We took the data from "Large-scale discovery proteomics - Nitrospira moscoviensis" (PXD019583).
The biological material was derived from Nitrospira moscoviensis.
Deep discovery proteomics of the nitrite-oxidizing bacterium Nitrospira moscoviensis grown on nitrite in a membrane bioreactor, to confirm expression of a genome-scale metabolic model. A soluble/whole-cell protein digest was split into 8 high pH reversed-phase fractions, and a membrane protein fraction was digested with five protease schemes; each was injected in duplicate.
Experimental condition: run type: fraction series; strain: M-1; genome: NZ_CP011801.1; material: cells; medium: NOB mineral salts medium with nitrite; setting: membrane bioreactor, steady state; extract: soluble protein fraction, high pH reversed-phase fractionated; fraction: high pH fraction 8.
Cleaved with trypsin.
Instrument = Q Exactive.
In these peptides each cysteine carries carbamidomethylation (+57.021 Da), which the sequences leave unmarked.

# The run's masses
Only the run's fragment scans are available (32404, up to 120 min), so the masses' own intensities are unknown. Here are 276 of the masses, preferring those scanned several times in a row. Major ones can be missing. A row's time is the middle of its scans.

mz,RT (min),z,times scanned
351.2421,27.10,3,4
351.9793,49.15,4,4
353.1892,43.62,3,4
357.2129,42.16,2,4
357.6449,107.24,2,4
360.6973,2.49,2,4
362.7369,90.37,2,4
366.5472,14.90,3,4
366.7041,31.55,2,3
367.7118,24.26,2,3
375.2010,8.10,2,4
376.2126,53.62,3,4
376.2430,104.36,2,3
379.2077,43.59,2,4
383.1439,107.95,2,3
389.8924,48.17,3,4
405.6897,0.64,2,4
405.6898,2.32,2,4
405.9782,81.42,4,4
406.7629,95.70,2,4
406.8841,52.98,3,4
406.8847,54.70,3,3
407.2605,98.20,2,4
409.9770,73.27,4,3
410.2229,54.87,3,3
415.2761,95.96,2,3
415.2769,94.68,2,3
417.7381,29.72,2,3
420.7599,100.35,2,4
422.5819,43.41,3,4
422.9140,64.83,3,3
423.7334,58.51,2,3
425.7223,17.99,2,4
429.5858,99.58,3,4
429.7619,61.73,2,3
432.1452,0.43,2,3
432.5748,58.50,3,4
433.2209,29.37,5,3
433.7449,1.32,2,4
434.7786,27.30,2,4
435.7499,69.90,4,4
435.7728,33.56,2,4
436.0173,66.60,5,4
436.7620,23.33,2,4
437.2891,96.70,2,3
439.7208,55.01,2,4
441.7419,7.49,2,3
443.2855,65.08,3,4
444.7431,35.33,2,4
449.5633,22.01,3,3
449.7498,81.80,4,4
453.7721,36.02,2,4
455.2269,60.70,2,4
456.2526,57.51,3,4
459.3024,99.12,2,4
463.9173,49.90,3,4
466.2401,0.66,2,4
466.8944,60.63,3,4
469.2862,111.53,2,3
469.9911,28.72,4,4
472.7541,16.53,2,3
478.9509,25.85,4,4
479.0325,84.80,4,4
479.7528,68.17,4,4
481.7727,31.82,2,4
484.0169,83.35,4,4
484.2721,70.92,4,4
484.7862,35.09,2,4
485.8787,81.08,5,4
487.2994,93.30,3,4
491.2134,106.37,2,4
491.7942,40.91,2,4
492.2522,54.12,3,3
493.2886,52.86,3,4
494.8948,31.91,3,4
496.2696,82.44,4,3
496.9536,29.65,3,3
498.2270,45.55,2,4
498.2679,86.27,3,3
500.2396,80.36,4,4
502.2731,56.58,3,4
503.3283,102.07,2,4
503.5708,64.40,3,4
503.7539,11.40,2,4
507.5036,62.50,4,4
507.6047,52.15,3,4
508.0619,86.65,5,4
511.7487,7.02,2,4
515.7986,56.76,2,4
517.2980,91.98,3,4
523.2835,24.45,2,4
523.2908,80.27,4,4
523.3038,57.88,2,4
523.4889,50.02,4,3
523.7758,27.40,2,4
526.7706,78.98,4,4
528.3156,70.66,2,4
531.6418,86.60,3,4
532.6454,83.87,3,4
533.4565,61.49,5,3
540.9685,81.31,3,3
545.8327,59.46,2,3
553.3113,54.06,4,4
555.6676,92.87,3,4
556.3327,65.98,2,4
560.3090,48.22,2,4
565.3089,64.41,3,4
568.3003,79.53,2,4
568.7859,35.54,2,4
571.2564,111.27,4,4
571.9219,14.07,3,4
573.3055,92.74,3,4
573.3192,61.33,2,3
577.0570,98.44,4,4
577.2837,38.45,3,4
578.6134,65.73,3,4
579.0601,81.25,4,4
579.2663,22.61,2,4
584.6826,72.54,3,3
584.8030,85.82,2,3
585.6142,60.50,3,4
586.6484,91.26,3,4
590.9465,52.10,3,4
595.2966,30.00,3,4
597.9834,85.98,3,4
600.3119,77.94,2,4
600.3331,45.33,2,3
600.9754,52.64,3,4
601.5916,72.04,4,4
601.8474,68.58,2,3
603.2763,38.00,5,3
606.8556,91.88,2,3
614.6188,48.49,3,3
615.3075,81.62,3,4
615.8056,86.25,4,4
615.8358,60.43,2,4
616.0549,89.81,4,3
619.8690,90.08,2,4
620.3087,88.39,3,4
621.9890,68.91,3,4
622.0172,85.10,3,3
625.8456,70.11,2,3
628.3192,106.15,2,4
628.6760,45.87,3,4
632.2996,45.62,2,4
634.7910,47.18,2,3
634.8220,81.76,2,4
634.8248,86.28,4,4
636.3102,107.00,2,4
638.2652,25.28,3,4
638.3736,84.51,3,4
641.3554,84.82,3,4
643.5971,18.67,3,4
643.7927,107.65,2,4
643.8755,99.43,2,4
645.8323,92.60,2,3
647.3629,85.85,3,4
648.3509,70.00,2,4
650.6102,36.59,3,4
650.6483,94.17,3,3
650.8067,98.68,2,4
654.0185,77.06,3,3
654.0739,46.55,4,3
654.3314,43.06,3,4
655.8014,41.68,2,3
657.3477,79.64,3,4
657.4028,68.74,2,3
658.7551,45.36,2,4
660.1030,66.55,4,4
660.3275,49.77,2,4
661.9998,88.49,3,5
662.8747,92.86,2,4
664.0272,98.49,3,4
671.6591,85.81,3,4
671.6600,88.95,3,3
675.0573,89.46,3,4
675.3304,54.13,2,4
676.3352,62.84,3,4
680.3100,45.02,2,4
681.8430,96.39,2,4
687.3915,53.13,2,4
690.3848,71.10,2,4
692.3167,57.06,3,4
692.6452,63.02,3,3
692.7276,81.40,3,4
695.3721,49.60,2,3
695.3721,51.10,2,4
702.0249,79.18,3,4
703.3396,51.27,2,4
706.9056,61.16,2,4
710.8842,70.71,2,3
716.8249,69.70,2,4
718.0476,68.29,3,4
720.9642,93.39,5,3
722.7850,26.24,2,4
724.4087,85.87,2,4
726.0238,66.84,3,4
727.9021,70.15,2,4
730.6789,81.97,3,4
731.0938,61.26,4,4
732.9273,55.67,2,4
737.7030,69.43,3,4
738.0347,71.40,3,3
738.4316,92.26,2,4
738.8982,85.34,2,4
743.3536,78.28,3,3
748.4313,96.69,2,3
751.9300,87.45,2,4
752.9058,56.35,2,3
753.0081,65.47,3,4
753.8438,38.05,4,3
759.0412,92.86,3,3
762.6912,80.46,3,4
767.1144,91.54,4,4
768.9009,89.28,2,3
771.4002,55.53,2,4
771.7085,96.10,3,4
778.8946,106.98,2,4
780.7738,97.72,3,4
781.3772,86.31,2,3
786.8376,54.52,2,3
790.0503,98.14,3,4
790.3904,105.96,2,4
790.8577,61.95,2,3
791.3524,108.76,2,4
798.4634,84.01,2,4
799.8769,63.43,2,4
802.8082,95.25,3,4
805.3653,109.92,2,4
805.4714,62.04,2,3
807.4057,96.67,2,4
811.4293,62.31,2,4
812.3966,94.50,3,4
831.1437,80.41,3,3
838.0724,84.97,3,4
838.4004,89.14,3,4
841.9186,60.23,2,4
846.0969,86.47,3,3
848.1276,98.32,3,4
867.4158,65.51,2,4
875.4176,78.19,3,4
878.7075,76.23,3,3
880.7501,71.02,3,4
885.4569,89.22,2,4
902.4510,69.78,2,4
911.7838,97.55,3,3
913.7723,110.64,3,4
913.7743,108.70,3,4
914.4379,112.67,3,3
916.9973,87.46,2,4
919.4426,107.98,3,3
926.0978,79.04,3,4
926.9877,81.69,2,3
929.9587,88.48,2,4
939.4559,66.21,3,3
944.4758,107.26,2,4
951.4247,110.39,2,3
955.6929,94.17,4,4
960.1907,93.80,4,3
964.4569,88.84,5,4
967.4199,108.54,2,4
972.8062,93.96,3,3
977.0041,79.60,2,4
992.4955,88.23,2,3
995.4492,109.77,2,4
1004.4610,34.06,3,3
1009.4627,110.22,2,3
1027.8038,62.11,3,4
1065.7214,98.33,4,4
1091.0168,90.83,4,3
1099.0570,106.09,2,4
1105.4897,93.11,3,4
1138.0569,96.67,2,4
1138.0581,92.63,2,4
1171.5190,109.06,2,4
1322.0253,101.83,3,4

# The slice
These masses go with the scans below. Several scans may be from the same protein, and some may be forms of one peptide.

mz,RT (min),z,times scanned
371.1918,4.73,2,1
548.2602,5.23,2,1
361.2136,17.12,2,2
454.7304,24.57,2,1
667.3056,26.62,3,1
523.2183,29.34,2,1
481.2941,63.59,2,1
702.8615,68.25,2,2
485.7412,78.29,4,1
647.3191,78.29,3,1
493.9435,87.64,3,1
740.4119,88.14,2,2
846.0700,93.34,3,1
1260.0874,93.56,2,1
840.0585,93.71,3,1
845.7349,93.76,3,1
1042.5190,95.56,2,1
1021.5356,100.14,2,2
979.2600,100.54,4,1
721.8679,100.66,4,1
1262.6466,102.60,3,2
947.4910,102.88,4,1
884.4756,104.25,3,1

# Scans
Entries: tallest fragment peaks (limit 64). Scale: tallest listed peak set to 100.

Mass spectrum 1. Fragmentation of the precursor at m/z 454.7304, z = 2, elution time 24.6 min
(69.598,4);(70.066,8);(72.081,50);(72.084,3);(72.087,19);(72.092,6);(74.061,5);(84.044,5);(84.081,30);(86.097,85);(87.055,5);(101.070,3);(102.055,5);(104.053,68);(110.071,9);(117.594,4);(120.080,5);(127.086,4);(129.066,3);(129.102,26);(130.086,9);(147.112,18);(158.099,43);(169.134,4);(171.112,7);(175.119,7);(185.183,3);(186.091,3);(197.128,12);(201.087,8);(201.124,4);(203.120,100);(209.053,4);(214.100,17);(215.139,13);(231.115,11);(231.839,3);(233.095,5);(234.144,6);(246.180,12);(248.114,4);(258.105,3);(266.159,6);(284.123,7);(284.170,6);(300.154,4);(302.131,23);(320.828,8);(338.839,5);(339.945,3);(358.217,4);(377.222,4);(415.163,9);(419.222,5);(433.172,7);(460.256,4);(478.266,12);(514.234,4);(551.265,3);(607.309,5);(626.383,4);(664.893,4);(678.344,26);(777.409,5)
Suggested sequence: MVAETMVK (0.99)
From: Penicillin-binding protein activator LpoB (NITMOv2_3177, A0A0K2GF46)
What each peak is:
203.12	a(2)
104.05	imm. M
72.08	imm. V
84.08	imm. K-NH3
129.10	y(1)-H2O
678.34	y(6)
302.13	AET internal
147.11	y(1)
246.18	y(2)
478.27	y(4)
231.12	b(2)
130.09	y(1)-NH3
201.09	AE internal
284.12	AET-H2O internal
433.17	AETM internal
171.11	VA internal
233.10	TM internal
102.06	imm. E
777.41	y(7)
607.31	y(5)
74.06	imm. T
84.04	imm. E-H2O
300.15	VAE internal
514.23	b(5)-H2O
460.26	y(4)-H2O
377.22	y(3)

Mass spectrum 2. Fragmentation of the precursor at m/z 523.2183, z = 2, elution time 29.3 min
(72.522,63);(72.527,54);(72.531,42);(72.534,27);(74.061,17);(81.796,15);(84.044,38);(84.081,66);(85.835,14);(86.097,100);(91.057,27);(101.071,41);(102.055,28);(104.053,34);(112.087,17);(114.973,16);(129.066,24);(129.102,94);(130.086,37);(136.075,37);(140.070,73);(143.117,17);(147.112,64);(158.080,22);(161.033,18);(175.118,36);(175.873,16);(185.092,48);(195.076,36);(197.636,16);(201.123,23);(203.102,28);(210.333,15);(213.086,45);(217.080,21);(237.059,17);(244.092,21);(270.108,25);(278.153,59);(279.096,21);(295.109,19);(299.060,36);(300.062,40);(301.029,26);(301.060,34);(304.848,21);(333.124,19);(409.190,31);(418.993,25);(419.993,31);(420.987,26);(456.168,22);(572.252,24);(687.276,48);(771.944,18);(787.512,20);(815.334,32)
Suggested sequence: ETGADYMMK (0.99)
From: Penicillin-binding protein activator LpoB (NITMOv2_3177, A0A0K2GF46)
What each peak is:
129.10	y(1)-H2O
84.08	imm. K-NH3
147.11	y(1)
278.15	y(2)
687.28	y(5)
213.09	b(2)-H2O
84.04	imm. E-H2O
136.08	imm. Y
130.09	y(1)-NH3
104.05	imm. M
815.33	y(7)
409.19	y(3)
102.06	a(1)
203.10	a(2)
270.11	b(3)-H2O
572.25	y(4)
456.17	b(5)-H2O
244.09	GAD internal
74.06	imm. T

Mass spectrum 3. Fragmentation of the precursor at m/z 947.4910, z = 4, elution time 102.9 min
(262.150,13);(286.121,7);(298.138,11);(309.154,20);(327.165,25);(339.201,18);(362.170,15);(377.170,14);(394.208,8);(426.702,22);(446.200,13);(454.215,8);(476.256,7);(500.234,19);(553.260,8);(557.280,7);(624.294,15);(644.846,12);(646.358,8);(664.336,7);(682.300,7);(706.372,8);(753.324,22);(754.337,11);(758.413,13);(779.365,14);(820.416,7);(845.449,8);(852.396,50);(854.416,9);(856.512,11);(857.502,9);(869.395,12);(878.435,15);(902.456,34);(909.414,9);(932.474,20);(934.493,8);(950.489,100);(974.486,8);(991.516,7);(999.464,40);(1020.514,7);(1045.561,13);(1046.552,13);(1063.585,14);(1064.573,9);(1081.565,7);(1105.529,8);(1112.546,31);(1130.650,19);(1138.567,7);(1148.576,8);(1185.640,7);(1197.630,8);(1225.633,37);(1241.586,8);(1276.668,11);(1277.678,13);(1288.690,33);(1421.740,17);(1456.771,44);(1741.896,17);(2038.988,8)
Suggested sequence: HGFPGDAAVFLLPVPTQPEAPGMPAPQIPFTTEISR as its M+1 isotope (0.90)
From: Uncharacterized protein (NITMOv2_4591, A0A0K2GJ39)
What each peak is:
950.49	y(8)
852.40	b(9)
1456.77	y(13)
999.46	b(10)
1225.63	b(12)
1288.69	y(11)
1112.55	b(11)
327.17	PTQ internal
426.70	b(9)^2
753.32	b(8)
309.15	PTQ-H2O internal
932.47	y(8)-H2O
500.23	b(10)^2
339.20	PQI internal
1421.74	b(14)
1741.90	y(16)
624.29	PTQPEA internal
377.17	b(8)^2
1063.59	y(9)
1045.56	y(9)-H2O
262.15	y(2)
1046.55	y(9)-NH3
644.85	y(11)^2
298.14	PEA internal
394.21	PAPQ internal
553.26	PTQPE internal
706.37	y(6)
1197.63	a(12)
682.30	b(7)
286.12	PGM internal

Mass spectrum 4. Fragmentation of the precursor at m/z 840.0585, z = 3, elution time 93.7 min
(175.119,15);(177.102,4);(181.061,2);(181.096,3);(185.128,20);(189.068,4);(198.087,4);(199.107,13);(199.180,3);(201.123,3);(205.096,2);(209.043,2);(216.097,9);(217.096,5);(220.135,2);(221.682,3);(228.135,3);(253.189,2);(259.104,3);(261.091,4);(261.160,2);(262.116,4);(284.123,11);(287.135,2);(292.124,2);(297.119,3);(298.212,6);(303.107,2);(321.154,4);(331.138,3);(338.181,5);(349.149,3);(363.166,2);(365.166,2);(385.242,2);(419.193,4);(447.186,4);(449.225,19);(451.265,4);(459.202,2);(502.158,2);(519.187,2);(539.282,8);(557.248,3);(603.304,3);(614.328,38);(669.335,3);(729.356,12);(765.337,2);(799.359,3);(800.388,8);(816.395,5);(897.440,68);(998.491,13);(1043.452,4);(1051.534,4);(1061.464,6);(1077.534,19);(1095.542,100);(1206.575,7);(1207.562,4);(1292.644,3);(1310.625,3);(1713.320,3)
Suggested sequence: LALSNGMEMGGFSQPTPADYLYR (0.99)
From: Uncharacterized protein (NITMOv2_4591, A0A0K2GJ39)
What each peak is:
1095.54	y(9)
897.44	y(7)
614.33	y(4)
185.13	b(2)
449.23	y(7)^2
1077.53	y(9)-H2O
175.12	y(1)
199.11	PT internal
998.49	y(8)
729.36	y(5)
284.12	PAD internal
216.10	SQ internal
539.28	b(6)-NH3
800.39	y(6)
1206.58	y(10)-NH3
1061.46	b(11)
298.21	b(3)
816.40	b(8)
338.18	y(2)
189.07	GM internal
321.15	y(2)-NH3
451.27	y(3)
447.19	PADY internal
177.10	GF-CO internal
261.09	ME internal
1043.45	b(11)-H2O
198.09	SQ-H2O internal
262.12	GGF internal
1310.63	y(11)
259.10	SNG internal
181.10	PT-H2O internal
603.30	y(10)-H2O^2
349.15	GGFS internal
201.12	LS internal
799.36	b(8)-NH3
669.34	b(7)-H2O
385.24	b(4)
363.17	FSQ internal
205.10	GF internal

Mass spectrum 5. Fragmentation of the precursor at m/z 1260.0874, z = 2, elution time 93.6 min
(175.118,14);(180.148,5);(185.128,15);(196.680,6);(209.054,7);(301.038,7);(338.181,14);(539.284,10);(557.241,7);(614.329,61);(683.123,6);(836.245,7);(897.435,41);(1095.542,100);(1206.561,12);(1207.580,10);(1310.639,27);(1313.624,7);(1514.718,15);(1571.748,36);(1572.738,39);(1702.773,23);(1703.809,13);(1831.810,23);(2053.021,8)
Suggested sequence: LALSNGMEMGGFSQPTPADYLYR as its M+1 isotope (0.95)
From: Uncharacterized protein (NITMOv2_4591, A0A0K2GJ39)
What each peak is:
1095.54	y(9)
614.33	y(4)
897.44	y(7)
1572.74	y(14)+i
1571.75	y(14)
1310.64	y(11)
1702.77	y(15)
1831.81	y(16)
185.13	b(2)
1514.72	y(13)
338.18	y(2)
175.12	y(1)
1206.56	y(10)-NH3
539.28	b(6)-NH3

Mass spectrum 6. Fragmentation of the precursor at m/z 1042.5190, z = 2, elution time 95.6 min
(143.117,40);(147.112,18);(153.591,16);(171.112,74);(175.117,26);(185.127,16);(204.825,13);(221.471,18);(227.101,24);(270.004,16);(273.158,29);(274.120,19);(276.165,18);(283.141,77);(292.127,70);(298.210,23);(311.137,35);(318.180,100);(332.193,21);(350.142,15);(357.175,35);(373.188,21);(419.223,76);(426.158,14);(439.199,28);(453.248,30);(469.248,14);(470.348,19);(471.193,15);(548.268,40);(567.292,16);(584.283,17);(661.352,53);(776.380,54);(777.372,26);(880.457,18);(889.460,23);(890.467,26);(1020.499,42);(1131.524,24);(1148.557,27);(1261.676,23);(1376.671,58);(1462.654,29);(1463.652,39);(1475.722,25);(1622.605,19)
Suggested sequence: AVFYQVDLQMIDLESNAK (0.99)
From: Penicillin-binding protein activator LpoB (NITMOv2_3177, A0A0K2GF46)
What each peak is:
318.18	b(3)
283.14	FY-CO internal
419.22	y(4)
171.11	b(2)
292.13	YQ internal
1376.67	y(12)
776.38	y(7)
661.35	y(6)
1020.50	y(9)
143.12	a(2)
548.27	y(5)
357.18	DLQ internal
311.14	FY internal
439.20	FYQ internal
1148.56	y(10)
1475.72	y(13)
1131.52	y(10)-NH3
889.46	y(8)
373.19	LQM internal
332.19	y(3)
147.11	y(1)

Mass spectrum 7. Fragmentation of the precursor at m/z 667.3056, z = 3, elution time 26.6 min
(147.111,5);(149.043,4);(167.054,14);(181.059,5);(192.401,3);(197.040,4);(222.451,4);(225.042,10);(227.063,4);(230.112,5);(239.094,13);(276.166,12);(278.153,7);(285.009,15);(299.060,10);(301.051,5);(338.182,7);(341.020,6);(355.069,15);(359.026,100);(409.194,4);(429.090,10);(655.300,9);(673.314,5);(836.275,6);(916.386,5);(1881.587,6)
Against scan 2, this peptide measures about 954.47 Da heavier. Recurring here: that scan's y(1), y(2) and y(3).
Suggested sequence: EDTQKAPGKETGADYMMK (0.90)
From: Penicillin-binding protein activator LpoB (NITMOv2_3177, A0A0K2GF46)
What each peak is:
655.30	b(6)-H2O
278.15	y(2)
916.39	y(8)
147.11	y(1)
673.31	b(6)
227.06	b(2)-H2O
409.19	y(3)

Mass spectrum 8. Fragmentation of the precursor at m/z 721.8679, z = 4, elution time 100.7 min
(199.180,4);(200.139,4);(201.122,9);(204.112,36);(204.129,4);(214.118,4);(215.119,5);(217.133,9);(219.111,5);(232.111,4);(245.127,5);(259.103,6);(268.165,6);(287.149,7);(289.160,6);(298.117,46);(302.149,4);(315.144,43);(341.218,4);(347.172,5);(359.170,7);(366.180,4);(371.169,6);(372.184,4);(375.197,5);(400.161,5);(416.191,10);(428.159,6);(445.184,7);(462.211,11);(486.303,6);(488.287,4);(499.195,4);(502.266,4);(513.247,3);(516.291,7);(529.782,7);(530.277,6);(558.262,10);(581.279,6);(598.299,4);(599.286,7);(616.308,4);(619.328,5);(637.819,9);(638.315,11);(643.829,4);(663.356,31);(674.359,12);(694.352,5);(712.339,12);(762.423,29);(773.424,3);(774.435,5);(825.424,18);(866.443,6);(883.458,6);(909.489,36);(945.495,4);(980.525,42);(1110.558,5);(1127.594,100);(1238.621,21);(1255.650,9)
Suggested sequence: no reliable match

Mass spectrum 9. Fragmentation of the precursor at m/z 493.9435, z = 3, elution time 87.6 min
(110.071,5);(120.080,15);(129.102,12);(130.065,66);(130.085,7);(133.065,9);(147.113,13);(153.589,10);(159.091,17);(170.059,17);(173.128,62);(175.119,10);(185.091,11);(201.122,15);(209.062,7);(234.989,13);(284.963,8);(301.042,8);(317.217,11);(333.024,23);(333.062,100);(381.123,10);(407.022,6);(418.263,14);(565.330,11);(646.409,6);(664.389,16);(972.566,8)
Suggested sequence: SITTQWVVFTGLK (0.90)
From: Uncharacterized protein (NITMOv2_4591, A0A0K2GJ39)
What each peak is:
173.13	a(2)
159.09	imm. W
201.12	b(2)
120.08	imm. F
418.26	y(4)
147.11	y(1)
129.10	y(1)-H2O
565.33	y(5)
317.22	y(3)
130.09	y(1)-NH3

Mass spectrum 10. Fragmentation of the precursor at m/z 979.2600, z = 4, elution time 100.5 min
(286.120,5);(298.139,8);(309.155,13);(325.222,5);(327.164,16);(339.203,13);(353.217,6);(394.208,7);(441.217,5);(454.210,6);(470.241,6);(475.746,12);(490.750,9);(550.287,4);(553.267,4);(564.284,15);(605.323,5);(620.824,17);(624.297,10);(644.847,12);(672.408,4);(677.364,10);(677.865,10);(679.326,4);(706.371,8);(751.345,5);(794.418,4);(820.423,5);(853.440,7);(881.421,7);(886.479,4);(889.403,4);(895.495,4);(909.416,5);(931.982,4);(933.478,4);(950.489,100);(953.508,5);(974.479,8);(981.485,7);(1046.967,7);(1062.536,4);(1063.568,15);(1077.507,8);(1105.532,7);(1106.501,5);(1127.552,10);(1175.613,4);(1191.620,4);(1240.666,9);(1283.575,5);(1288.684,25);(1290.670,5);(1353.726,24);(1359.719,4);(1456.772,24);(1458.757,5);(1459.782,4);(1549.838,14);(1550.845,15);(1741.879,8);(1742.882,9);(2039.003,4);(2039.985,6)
Suggested sequence: KHGFPGDAAVFLLPVPTQPEAPGMPAPQIPFTTEISR (0.99)
From: Uncharacterized protein (NITMOv2_4591, A0A0K2GJ39)
What each peak is:
950.49	y(8)
1288.68	y(11)
1353.73	b(13)
1456.77	y(13)
620.82	b(12)^2
327.16	PTQ internal
1550.85	b(15)+i
1063.57	y(9)
564.28	b(11)^2
1549.84	b(15)
339.20	PQI internal
309.16	PTQ-H2O internal
644.85	y(11)^2
475.75	y(8)^2
1127.55	b(11)
624.30	PTQPEA internal
677.87	b(13)^2+i
677.36	b(13)^2
1742.88	y(16)+i
1240.67	b(12)
490.75	b(10)^2
706.37	y(6)
298.14	PEA internal
1741.88	y(16)
394.21	PAPQ internal
881.42	b(9)
853.44	y(7)
470.24	b(4)
454.21	PGMPA internal
441.22	b(9)^2
1458.76	y(27)-H2O^2
605.32	y(5)
286.12	PGM internal
1191.62	y(10)
794.42	y(14)^2
1359.72	y(12)
2039.00	y(19)
933.48	y(8)-NH3

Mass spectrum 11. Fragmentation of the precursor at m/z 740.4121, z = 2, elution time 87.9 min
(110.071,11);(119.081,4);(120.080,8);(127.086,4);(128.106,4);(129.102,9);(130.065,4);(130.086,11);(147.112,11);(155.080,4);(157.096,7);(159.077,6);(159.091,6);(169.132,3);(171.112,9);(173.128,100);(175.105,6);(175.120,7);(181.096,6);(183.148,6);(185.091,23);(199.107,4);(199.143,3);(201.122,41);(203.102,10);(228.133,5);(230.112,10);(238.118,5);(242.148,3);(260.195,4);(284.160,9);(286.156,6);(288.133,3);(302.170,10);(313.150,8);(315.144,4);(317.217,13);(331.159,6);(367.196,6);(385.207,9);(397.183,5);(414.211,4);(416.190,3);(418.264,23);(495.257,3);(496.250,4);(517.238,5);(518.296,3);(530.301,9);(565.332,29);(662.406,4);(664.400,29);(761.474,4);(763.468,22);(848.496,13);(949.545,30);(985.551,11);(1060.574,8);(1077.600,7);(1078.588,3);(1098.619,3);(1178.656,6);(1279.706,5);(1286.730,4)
Same neutral mass as scan 9, at another charge and at about the same time. Shared peaks include that scan's b(2), y(1), y(3), y(4) and y(5).
Suggested sequence: SITTQWVVFTGLK (0.99)
From: Uncharacterized protein (NITMOv2_4591, A0A0K2GJ39)
What each peak is:
173.13	a(2)
201.12	b(2)
949.55	y(8)
664.40	y(6)
565.33	y(5)
418.26	y(4)
185.09	TT-H2O internal
763.47	y(7)
317.22	y(3)
147.11	y(1)
130.09	y(1)-NH3
302.17	b(3)
230.11	TQ internal
203.10	TT internal
171.11	GL internal
385.21	b(4)-H2O
530.30	y(9)-H2O^2
129.10	y(1)-H2O
284.16	b(3)-H2O
313.15	TTQ-H2O internal
120.08	imm. F
1060.57	y(9)-NH3
1077.60	y(9)
286.16	WV internal
331.16	TTQ internal
1178.66	y(10)
159.08	TG internal
159.09	imm. W
1279.71	y(11)
517.24	TTQW internal
414.21	QWV internal
315.14	QW internal
260.20	y(2)
416.19	TQW internal
199.14	VV internal

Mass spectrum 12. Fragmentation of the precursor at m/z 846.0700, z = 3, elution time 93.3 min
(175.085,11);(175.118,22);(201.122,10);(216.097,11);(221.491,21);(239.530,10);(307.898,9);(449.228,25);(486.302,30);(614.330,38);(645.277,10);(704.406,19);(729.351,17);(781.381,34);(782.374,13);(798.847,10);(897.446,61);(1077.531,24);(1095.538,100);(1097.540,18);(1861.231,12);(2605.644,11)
Suggested sequence: LALSNGMEM(ox)GGFSQPTPADYLYR as its M+2 isotope (0.25); or LALSNGM(ox)EMGGFSQPTPADYLYR as its M+2 isotope (0.25); or LALSN(deam)GM(ox)EMGGFSQPTPADYLYR as its M+1 isotope (0.05)
From: Uncharacterized protein (NITMOv2_4591, A0A0K2GJ39), if the peptide is right
What each peak is for the leading candidate:
1095.54	y(9)
897.45	y(7)
614.33	y(4)
449.23	y(7)^2
1077.53	y(9)-H2O
175.12	y(1)
729.35	y(5)
782.37	y(6)-H2O
216.10	SQ internal
201.12	LS internal

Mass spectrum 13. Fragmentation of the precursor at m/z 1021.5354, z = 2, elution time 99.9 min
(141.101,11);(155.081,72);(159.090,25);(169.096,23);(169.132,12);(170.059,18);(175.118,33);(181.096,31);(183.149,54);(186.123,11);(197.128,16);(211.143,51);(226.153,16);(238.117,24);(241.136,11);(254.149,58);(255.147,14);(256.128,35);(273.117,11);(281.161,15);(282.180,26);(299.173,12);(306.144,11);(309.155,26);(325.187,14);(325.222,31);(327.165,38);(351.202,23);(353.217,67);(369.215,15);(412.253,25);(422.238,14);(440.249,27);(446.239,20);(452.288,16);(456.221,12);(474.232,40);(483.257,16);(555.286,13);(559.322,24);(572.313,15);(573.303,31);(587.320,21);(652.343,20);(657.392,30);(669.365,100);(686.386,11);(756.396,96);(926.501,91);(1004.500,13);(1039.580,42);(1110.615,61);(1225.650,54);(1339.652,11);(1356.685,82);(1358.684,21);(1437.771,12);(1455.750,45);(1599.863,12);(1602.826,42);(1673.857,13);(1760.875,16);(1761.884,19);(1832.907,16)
Suggested sequence: LPASAFVMDALGISPPGSGVR (0.99)
From: Uncharacterized protein (NITMOv2_4591, A0A0K2GJ39)
What each peak is:
669.37	y(7)
756.40	y(8)
926.50	y(10)
1356.69	y(14)
155.08	PG internal
1110.62	y(12)
183.15	a(2)
1225.65	y(13)
211.14	b(2)
1455.75	y(15)
1602.83	y(16)
1039.58	y(11)
474.23	PASAF internal
327.17	PASA internal
256.13	PAS internal
175.12	y(1)
573.30	PASAFV internal
440.25	b(5)
282.18	b(3)
412.25	a(5)
559.32	a(6)
238.12	PAS-H2O internal
169.10	PA internal
351.20	b(4)-H2O
587.32	b(6)
652.34	y(7)-NH3
1761.88	y(18)+i
1760.88	y(18)
369.22	b(4)
572.31	y(6)
422.24	b(5)-H2O
1673.86	y(17)
555.29	y(6)-NH3
141.10	PA-CO internal
306.14	SAF internal
1339.65	y(14)-NH3
686.39	b(7)

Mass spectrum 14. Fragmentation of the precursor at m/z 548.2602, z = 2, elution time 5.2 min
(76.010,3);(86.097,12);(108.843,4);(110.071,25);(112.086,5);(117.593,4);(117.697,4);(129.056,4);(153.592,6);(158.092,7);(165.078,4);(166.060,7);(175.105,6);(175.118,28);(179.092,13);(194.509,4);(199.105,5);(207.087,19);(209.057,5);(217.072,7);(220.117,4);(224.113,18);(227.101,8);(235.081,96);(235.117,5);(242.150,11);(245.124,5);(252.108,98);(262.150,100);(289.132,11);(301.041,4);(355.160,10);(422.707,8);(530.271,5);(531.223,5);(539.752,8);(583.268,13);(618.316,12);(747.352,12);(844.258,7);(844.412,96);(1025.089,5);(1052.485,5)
Suggested sequence: NHPEQLDSR (0.99)
From: Uncharacterized protein (NITMOv2_4591, A0A0K2GJ39)
What each peak is:
262.15	y(2)
252.11	b(2)
844.41	y(7)
235.08	b(2)-NH3
175.12	y(1)
110.07	imm. H
224.11	a(2)
583.27	PEQLD internal
618.32	y(5)
747.35	y(6)
86.10	imm. L/I
242.15	QL internal
355.16	PEQ internal
227.10	PE internal
539.75	precursor-NH3^2
422.71	y(7)^2
158.09	y(1)-NH3
112.09	imm. R-NH3
245.12	y(2)-NH3
235.12	HP internal
199.11	PE-CO internal

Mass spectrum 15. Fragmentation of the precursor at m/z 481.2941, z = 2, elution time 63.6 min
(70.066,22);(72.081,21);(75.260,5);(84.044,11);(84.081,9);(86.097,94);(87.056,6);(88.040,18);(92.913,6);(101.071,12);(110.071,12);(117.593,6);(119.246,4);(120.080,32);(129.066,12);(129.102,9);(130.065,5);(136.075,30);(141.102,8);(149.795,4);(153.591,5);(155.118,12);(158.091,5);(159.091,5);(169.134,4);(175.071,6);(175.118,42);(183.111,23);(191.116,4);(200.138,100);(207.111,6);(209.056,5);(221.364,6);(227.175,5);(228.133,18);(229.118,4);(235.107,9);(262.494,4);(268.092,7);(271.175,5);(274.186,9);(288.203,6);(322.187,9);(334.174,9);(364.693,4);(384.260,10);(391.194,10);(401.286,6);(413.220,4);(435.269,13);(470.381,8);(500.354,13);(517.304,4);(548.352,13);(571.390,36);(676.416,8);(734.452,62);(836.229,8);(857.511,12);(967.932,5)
Suggested sequence: NLYAVLLR (0.99)
From: Uncharacterized protein (NITMOv2_4591, A0A0K2GJ39)
What each peak is:
200.14	a(2)
86.10	imm. L/I
734.45	y(6)
175.12	y(1)
571.39	y(5)
136.08	imm. Y
72.08	imm. V
228.13	b(2)
500.35	y(4)
384.26	y(3)-NH3
391.19	b(3)
235.11	YA internal
334.17	YAV internal
207.11	YA-CO internal
401.29	y(3)
288.20	y(2)
87.06	a(1)
158.09	y(1)-NH3
227.18	LL internal
271.18	y(2)-NH3

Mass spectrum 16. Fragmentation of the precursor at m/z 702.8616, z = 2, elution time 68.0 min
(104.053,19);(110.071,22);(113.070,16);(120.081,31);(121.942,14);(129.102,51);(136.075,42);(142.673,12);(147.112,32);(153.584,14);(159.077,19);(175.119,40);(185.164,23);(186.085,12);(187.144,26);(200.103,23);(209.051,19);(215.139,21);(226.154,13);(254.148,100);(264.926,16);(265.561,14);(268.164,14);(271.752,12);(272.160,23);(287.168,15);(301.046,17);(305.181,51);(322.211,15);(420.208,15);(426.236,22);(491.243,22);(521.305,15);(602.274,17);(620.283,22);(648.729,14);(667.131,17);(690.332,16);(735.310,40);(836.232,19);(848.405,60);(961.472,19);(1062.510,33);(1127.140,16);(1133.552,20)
Suggested sequence: GTIATILDEADGTK (0.99)
From: Penicillin-binding protein activator LpoB (NITMOv2_3177, A0A0K2GF46)
What each peak is:
254.15	b(3)-H2O
848.41	y(8)
305.18	y(3)
129.10	y(1)-H2O
735.31	y(7)
1062.51	y(10)
147.11	y(1)
187.14	TI-CO internal
272.16	b(3)
426.24	b(5)-H2O
491.24	y(5)
620.28	y(6)
215.14	TI internal
1133.55	y(11)
159.08	b(2)
961.47	y(9)
602.27	y(6)-H2O
420.21	y(4)
287.17	y(3)-H2O

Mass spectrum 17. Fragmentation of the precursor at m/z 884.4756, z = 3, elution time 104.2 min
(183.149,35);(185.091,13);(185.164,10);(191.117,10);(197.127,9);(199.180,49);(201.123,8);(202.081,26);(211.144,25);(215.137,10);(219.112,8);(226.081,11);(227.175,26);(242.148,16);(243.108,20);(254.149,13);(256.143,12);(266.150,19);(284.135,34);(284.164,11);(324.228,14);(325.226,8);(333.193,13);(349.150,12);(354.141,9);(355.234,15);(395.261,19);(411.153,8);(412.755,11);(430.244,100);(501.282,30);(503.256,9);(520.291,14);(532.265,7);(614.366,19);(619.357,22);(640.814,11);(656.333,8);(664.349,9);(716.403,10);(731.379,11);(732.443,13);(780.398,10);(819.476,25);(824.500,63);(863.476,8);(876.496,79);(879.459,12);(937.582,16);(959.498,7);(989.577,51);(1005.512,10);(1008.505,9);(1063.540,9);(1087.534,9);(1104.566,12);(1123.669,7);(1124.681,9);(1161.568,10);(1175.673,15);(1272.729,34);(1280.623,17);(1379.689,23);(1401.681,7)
Suggested sequence: FAGPGSLGLHEVDVPSVIGSLVTLMR (0.90)
From: histidine kinase (NITMOv2_3749, A0A0K2GGQ3)
What each peak is:
876.50	y(8)
989.58	y(9)
1272.73	y(12)
819.48	y(7)
1379.69	b(14)
619.36	y(5)
1280.62	b(13)
1175.67	y(11)
520.29	y(4)
732.44	y(6)
879.46	b(18)-H2O^2
640.81	b(13)^2
191.12	a(2)
219.11	b(2)

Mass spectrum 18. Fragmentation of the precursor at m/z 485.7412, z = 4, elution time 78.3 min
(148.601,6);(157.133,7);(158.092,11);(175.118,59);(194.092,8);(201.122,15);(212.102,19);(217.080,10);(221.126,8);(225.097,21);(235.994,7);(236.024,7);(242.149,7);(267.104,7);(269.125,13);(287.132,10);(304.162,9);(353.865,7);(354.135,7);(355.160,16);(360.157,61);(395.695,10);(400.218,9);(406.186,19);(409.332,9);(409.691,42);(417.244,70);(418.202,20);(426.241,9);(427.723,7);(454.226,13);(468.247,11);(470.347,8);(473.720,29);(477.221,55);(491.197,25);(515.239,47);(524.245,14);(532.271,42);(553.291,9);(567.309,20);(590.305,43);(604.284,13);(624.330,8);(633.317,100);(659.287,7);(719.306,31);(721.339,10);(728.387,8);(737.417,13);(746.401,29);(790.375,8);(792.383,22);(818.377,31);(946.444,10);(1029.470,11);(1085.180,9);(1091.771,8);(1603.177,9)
Suggested sequence: SHEHIDVQTFITDLER (0.99)
From: Penicillin-binding protein activator LpoB (NITMOv2_3177, A0A0K2GF46)
What each peak is:
633.32	y(5)
417.24	y(3)
360.16	b(6)^2
175.12	y(1)
515.24	y(4)-NH3
409.69	b(7)^2
532.27	y(4)
719.31	b(6)
818.38	b(7)
473.72	b(8)^2
746.40	y(6)
491.20	b(4)
225.10	b(2)
524.25	b(9)^2
604.28	b(5)
1029.47	b(9)-H2O
158.09	y(1)-NH3
217.08	TD internal
287.13	y(2)-NH3
946.44	b(8)
304.16	y(2)
400.22	y(3)-NH3
728.39	y(6)-H2O
790.38	a(7)
354.14	b(3)

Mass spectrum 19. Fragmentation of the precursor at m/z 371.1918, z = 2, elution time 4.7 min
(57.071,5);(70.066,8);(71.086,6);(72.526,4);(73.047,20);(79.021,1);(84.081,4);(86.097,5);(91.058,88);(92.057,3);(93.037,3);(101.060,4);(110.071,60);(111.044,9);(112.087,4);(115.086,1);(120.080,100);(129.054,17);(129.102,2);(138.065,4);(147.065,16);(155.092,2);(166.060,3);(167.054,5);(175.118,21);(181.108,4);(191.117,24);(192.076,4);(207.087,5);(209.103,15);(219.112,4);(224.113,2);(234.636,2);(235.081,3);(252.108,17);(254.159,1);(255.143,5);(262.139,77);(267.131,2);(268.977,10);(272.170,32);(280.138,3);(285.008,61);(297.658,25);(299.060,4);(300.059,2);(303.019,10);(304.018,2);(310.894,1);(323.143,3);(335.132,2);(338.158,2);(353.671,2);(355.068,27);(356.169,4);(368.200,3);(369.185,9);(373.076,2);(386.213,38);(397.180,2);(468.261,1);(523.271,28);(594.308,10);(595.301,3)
Suggested sequence: AHFGPGR (0.45)
From: Uncharacterized protein (NITMOv2_0304, A0A0K2G804), if the peptide is right
What each peak is:
120.08	imm. F
110.07	imm. H
386.21	y(4)
175.12	y(1)
209.10	b(2)
369.19	y(4)-NH3
70.07	imm. P
181.11	a(2)
112.09	imm. R-NH3
356.17	b(3)
338.16	b(3)-H2O

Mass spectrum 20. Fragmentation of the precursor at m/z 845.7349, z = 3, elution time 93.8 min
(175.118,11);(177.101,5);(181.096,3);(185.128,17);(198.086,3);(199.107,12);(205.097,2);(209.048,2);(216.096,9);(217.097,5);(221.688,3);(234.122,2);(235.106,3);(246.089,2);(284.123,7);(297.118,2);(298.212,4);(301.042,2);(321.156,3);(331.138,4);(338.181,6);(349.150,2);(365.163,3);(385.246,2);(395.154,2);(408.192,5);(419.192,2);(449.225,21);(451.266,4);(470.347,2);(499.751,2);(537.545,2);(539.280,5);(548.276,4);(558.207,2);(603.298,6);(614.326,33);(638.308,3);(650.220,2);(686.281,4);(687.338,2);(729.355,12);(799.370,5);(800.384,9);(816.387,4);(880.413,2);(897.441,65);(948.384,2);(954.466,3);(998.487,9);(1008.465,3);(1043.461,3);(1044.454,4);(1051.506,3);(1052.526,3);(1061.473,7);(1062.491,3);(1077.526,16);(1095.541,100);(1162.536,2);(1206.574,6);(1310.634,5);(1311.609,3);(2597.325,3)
Suggested sequence: LALSNGMEM(ox)GGFSQPTPADYLYR as its M+1 isotope (0.90)
From: Uncharacterized protein (NITMOv2_4591, A0A0K2GJ39)
What each peak is:
1095.54	y(9)
897.44	y(7)
614.33	y(4)
449.23	y(7)^2
185.13	b(2)
1077.53	y(9)-H2O
199.11	PT internal
729.36	y(5)
175.12	y(1)
998.49	y(8)
216.10	SQ internal
800.38	y(6)
284.12	PAD internal
338.18	y(2)
1206.57	y(10)-NH3
603.30	y(10)-H2O^2
177.10	GF-CO internal
217.10	FS-H2O internal
1310.63	y(11)
539.28	b(6)-NH3
799.37	b(8)-NH3
298.21	b(3)
816.39	b(8)
548.28	y(9)^2
451.27	y(3)
198.09	SQ-H2O internal
235.11	FS internal
181.10	PT-H2O internal
321.16	y(2)-NH3
499.75	y(8)^2
349.15	GGFS internal
687.34	b(7)
880.41	y(7)-NH3
205.10	GF internal
385.25	b(4)

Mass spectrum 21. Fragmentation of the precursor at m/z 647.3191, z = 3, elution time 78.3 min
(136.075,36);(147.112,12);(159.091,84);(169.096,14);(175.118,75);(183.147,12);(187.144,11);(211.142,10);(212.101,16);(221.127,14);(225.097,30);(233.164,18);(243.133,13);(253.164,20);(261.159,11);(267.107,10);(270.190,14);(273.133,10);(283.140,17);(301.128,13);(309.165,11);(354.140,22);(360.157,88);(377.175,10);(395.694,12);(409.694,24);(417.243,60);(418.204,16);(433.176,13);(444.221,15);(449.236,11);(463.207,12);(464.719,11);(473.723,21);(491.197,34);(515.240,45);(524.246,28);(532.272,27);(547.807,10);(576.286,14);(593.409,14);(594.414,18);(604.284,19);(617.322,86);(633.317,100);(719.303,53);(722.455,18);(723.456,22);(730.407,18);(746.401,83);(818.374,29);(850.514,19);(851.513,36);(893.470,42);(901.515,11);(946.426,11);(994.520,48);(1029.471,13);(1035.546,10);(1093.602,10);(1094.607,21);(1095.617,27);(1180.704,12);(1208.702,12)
Same neutral mass as scan 18, in a different charge state and at about the same time. Recurring here: that scan's b(8), b(8)^2, b(9)^2, y(1), y(3), y(4), y(5) and y(6).
Suggested sequence: SHEHIDVQTFITDLER (0.99)
From: Penicillin-binding protein activator LpoB (NITMOv2_3177, A0A0K2GF46)
What each peak is:
633.32	y(5)
360.16	b(6)^2
746.40	y(6)
175.12	y(1)
417.24	y(3)
719.30	b(6)
994.52	y(8)
515.24	y(4)-NH3
893.47	y(7)
491.20	b(4)
225.10	b(2)
818.37	b(7)
524.25	b(9)^2
532.27	y(4)
409.69	b(7)^2
354.14	b(3)
473.72	b(8)^2
604.28	b(5)
233.16	FI-CO internal
576.29	a(5)
1029.47	b(9)-H2O
243.13	LE internal
463.21	a(4)
261.16	FI internal
946.43	b(8)
464.72	b(8)-H2O^2
267.11	HE internal
Likely interfering peptide: IRPILEQWGLLPANSTK (3+, m/z 646.04): y(1) 147.11, b(2) 270.19, y(4) 449.24, b(5) 593.41, y(6) 617.32, b(6) 722.46, y(7) 730.41, b(7) 850.51

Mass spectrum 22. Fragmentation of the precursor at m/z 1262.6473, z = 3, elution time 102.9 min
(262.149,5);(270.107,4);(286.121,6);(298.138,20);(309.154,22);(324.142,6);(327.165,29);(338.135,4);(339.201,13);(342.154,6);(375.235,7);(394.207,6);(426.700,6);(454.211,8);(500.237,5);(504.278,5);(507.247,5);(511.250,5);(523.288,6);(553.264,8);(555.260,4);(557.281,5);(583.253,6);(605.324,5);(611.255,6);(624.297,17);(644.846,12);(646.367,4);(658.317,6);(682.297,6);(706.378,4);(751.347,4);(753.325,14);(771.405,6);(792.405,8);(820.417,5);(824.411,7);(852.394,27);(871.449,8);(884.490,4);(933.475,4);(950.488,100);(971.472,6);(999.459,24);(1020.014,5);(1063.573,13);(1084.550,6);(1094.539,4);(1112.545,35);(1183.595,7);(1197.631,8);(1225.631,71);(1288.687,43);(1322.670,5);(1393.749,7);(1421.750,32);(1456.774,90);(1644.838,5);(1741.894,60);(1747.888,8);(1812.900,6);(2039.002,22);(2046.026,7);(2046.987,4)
Compared with scan 10, the neutral mass is about 128.09 Da lighter. Shared peaks include that scan's y(6), y(8), y(9), y(11), y(11)^2, y(13), y(16) and y(19). Moved by the same mass, divided by the ion's charge: that scan's b(4) to 342.15 (b(3) here), b(9) to 753.33 (b(8) here), b(10)^2 to 426.70 (b(9)^2 here), b(11) to 999.46 (b(10) here), b(11)^2 to 500.24 (b(10)^2 here).
Suggested sequence: HGFPGDAAVFLLPVPTQPEAPGMPAPQIPFTTEISR (0.99)
From: Uncharacterized protein (NITMOv2_4591, A0A0K2GJ39)
What each peak is:
950.49	y(8)
1456.77	y(13)
1225.63	b(12)
1741.89	y(16)
1288.69	y(11)
1112.55	b(11)
1421.75	b(14)
327.17	PTQ internal
852.39	b(9)
999.46	b(10)
309.15	PTQ-H2O internal
2039.00	y(19)
298.14	PEA internal
624.30	PTQPEA internal
753.33	b(8)
339.20	PQI internal
1063.57	y(9)
644.85	y(11)^2
454.21	PGMPA internal
871.45	y(16)^2
1747.89	b(17)
1197.63	a(12)
375.24	y(3)
1393.75	a(14)
286.12	PGM internal
342.15	b(3)
394.21	PAPQ internal
1084.55	a(11)
523.29	y(9)-H2O^2
682.30	b(7)
971.47	y(18)^2
426.70	b(9)^2
583.25	PEAPGM internal
1812.90	y(17)
611.26	b(6)
324.14	b(3)-H2O
504.28	y(4)
262.15	y(2)
511.25	PGDAAV internal
500.24	b(10)^2
1644.84	y(15)
1322.67	b(13)
1020.01	y(19)^2
605.32	y(5)
706.38	y(6)
1094.54	b(11)-H2O
933.48	y(8)-NH3
270.11	PGD internal

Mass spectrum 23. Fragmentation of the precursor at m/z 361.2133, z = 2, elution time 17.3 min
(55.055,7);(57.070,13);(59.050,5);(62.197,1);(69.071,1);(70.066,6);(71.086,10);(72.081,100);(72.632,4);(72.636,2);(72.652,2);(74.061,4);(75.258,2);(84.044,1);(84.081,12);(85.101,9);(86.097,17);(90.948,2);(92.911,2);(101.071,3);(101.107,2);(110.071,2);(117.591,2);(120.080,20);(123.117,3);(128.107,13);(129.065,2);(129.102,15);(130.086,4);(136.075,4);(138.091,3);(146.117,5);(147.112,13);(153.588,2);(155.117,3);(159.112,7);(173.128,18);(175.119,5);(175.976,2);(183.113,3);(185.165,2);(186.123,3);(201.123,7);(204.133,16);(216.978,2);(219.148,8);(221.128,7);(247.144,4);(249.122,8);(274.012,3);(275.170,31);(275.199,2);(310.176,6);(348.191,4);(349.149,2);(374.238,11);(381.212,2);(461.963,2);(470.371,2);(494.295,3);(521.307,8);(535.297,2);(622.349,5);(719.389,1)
Suggested sequence: VTFVAGK (0.99)
From: Penicillin-binding protein activator LpoB (NITMOv2_3177, A0A0K2GF46)
What each peak is:
72.08	imm. V
275.17	y(3)
120.08	imm. F
173.13	a(2)
204.13	y(2)
129.10	y(1)-H2O
147.11	y(1)
84.08	imm. K-NH3
374.24	y(4)
521.31	y(5)
219.15	FV-CO internal
249.12	TF internal
221.13	TF-CO internal
201.12	b(2)
622.35	y(6)
247.14	FV internal
130.09	y(1)-NH3
348.19	b(3)
74.06	imm. T
186.12	y(2)-H2O
183.11	b(2)-H2O
101.07	AG-CO internal
129.07	AG internal
101.11	imm. K

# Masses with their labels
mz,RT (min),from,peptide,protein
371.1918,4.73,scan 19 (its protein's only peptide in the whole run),AHFGPGR (only a guess),"Uncharacterized protein (A0A0K2G804), if the peptide is right (rests on one peptide)"
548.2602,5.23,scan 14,NHPEQLDSR,Uncharacterized protein (A0A0K2GJ39)
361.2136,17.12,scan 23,VTFVAGK,Penicillin-binding protein activator LpoB (A0A0K2GF46)
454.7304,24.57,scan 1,MVAETMVK,Penicillin-binding protein activator LpoB (A0A0K2GF46)
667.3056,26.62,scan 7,EDTQKAPGKETGADYMMK,Penicillin-binding protein activator LpoB (A0A0K2GF46)
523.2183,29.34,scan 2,ETGADYMMK,Penicillin-binding protein activator LpoB (A0A0K2GF46)
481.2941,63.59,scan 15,NLYAVLLR,Uncharacterized protein (A0A0K2GJ39)
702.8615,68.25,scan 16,GTIATILDEADGTK,Penicillin-binding protein activator LpoB (A0A0K2GF46)
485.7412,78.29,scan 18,SHEHIDVQTFITDLER,Penicillin-binding protein activator LpoB (A0A0K2GF46)
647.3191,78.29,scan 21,SHEHIDVQTFITDLER,Penicillin-binding protein activator LpoB (A0A0K2GF46)
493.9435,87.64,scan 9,SITTQWVVFTGLK,Uncharacterized protein (A0A0K2GJ39)
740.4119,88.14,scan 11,SITTQWVVFTGLK,Uncharacterized protein (A0A0K2GJ39)
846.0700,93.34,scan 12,LALSNGMEM(ox)GGFSQPTPADYLYR as its M+2 isotope (only a guess),"Uncharacterized protein (A0A0K2GJ39), if the peptide is right"
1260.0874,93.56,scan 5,LALSNGMEMGGFSQPTPADYLYR as its M+1 isotope,Uncharacterized protein (A0A0K2GJ39)
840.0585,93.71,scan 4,LALSNGMEMGGFSQPTPADYLYR,Uncharacterized protein (A0A0K2GJ39)
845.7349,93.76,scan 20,LALSNGMEM(ox)GGFSQPTPADYLYR as its M+1 isotope,Uncharacterized protein (A0A0K2GJ39)
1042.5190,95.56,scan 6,AVFYQVDLQMIDLESNAK,Penicillin-binding protein activator LpoB (A0A0K2GF46)
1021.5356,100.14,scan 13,LPASAFVMDALGISPPGSGVR,Uncharacterized protein (A0A0K2GJ39)
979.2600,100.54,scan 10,KHGFPGDAAVFLLPVPTQPEAPGMPAPQIPFTTEISR,Uncharacterized protein (A0A0K2GJ39)
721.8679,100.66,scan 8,unlabelled,-
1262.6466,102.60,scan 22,HGFPGDAAVFLLPVPTQPEAPGMPAPQIPFTTEISR,Uncharacterized protein (A0A0K2GJ39)
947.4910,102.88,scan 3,HGFPGDAAVFLLPVPTQPEAPGMPAPQIPFTTEISR as its M+1 isotope,Uncharacterized protein (A0A0K2GJ39)
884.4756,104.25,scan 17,FAGPGSLGLHEVDVPSVIGSLVTLMR,histidine kinase (A0A0K2GGQ3)

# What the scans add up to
- Scans 1, 2, 6, 7, 16, 18, 21 and 23: 7 peptides of Penicillin-binding protein activator LpoB (NITMOv2_3177, A0A0K2GF46). These scans cover residues 50-57, 87-102, 110-116 and 135-184 of its 203 residues.
- Scans 3, 4, 5, 9, 10, 11, 13, 14, 15, 20 and 22: 7 peptides of Uncharacterized protein (NITMOv2_4591, A0A0K2GJ39). These scans cover residues 136-156, 222-271, 329-336, 369-391 and 402-410 of its 566 residues. Scan 12 may belong here too.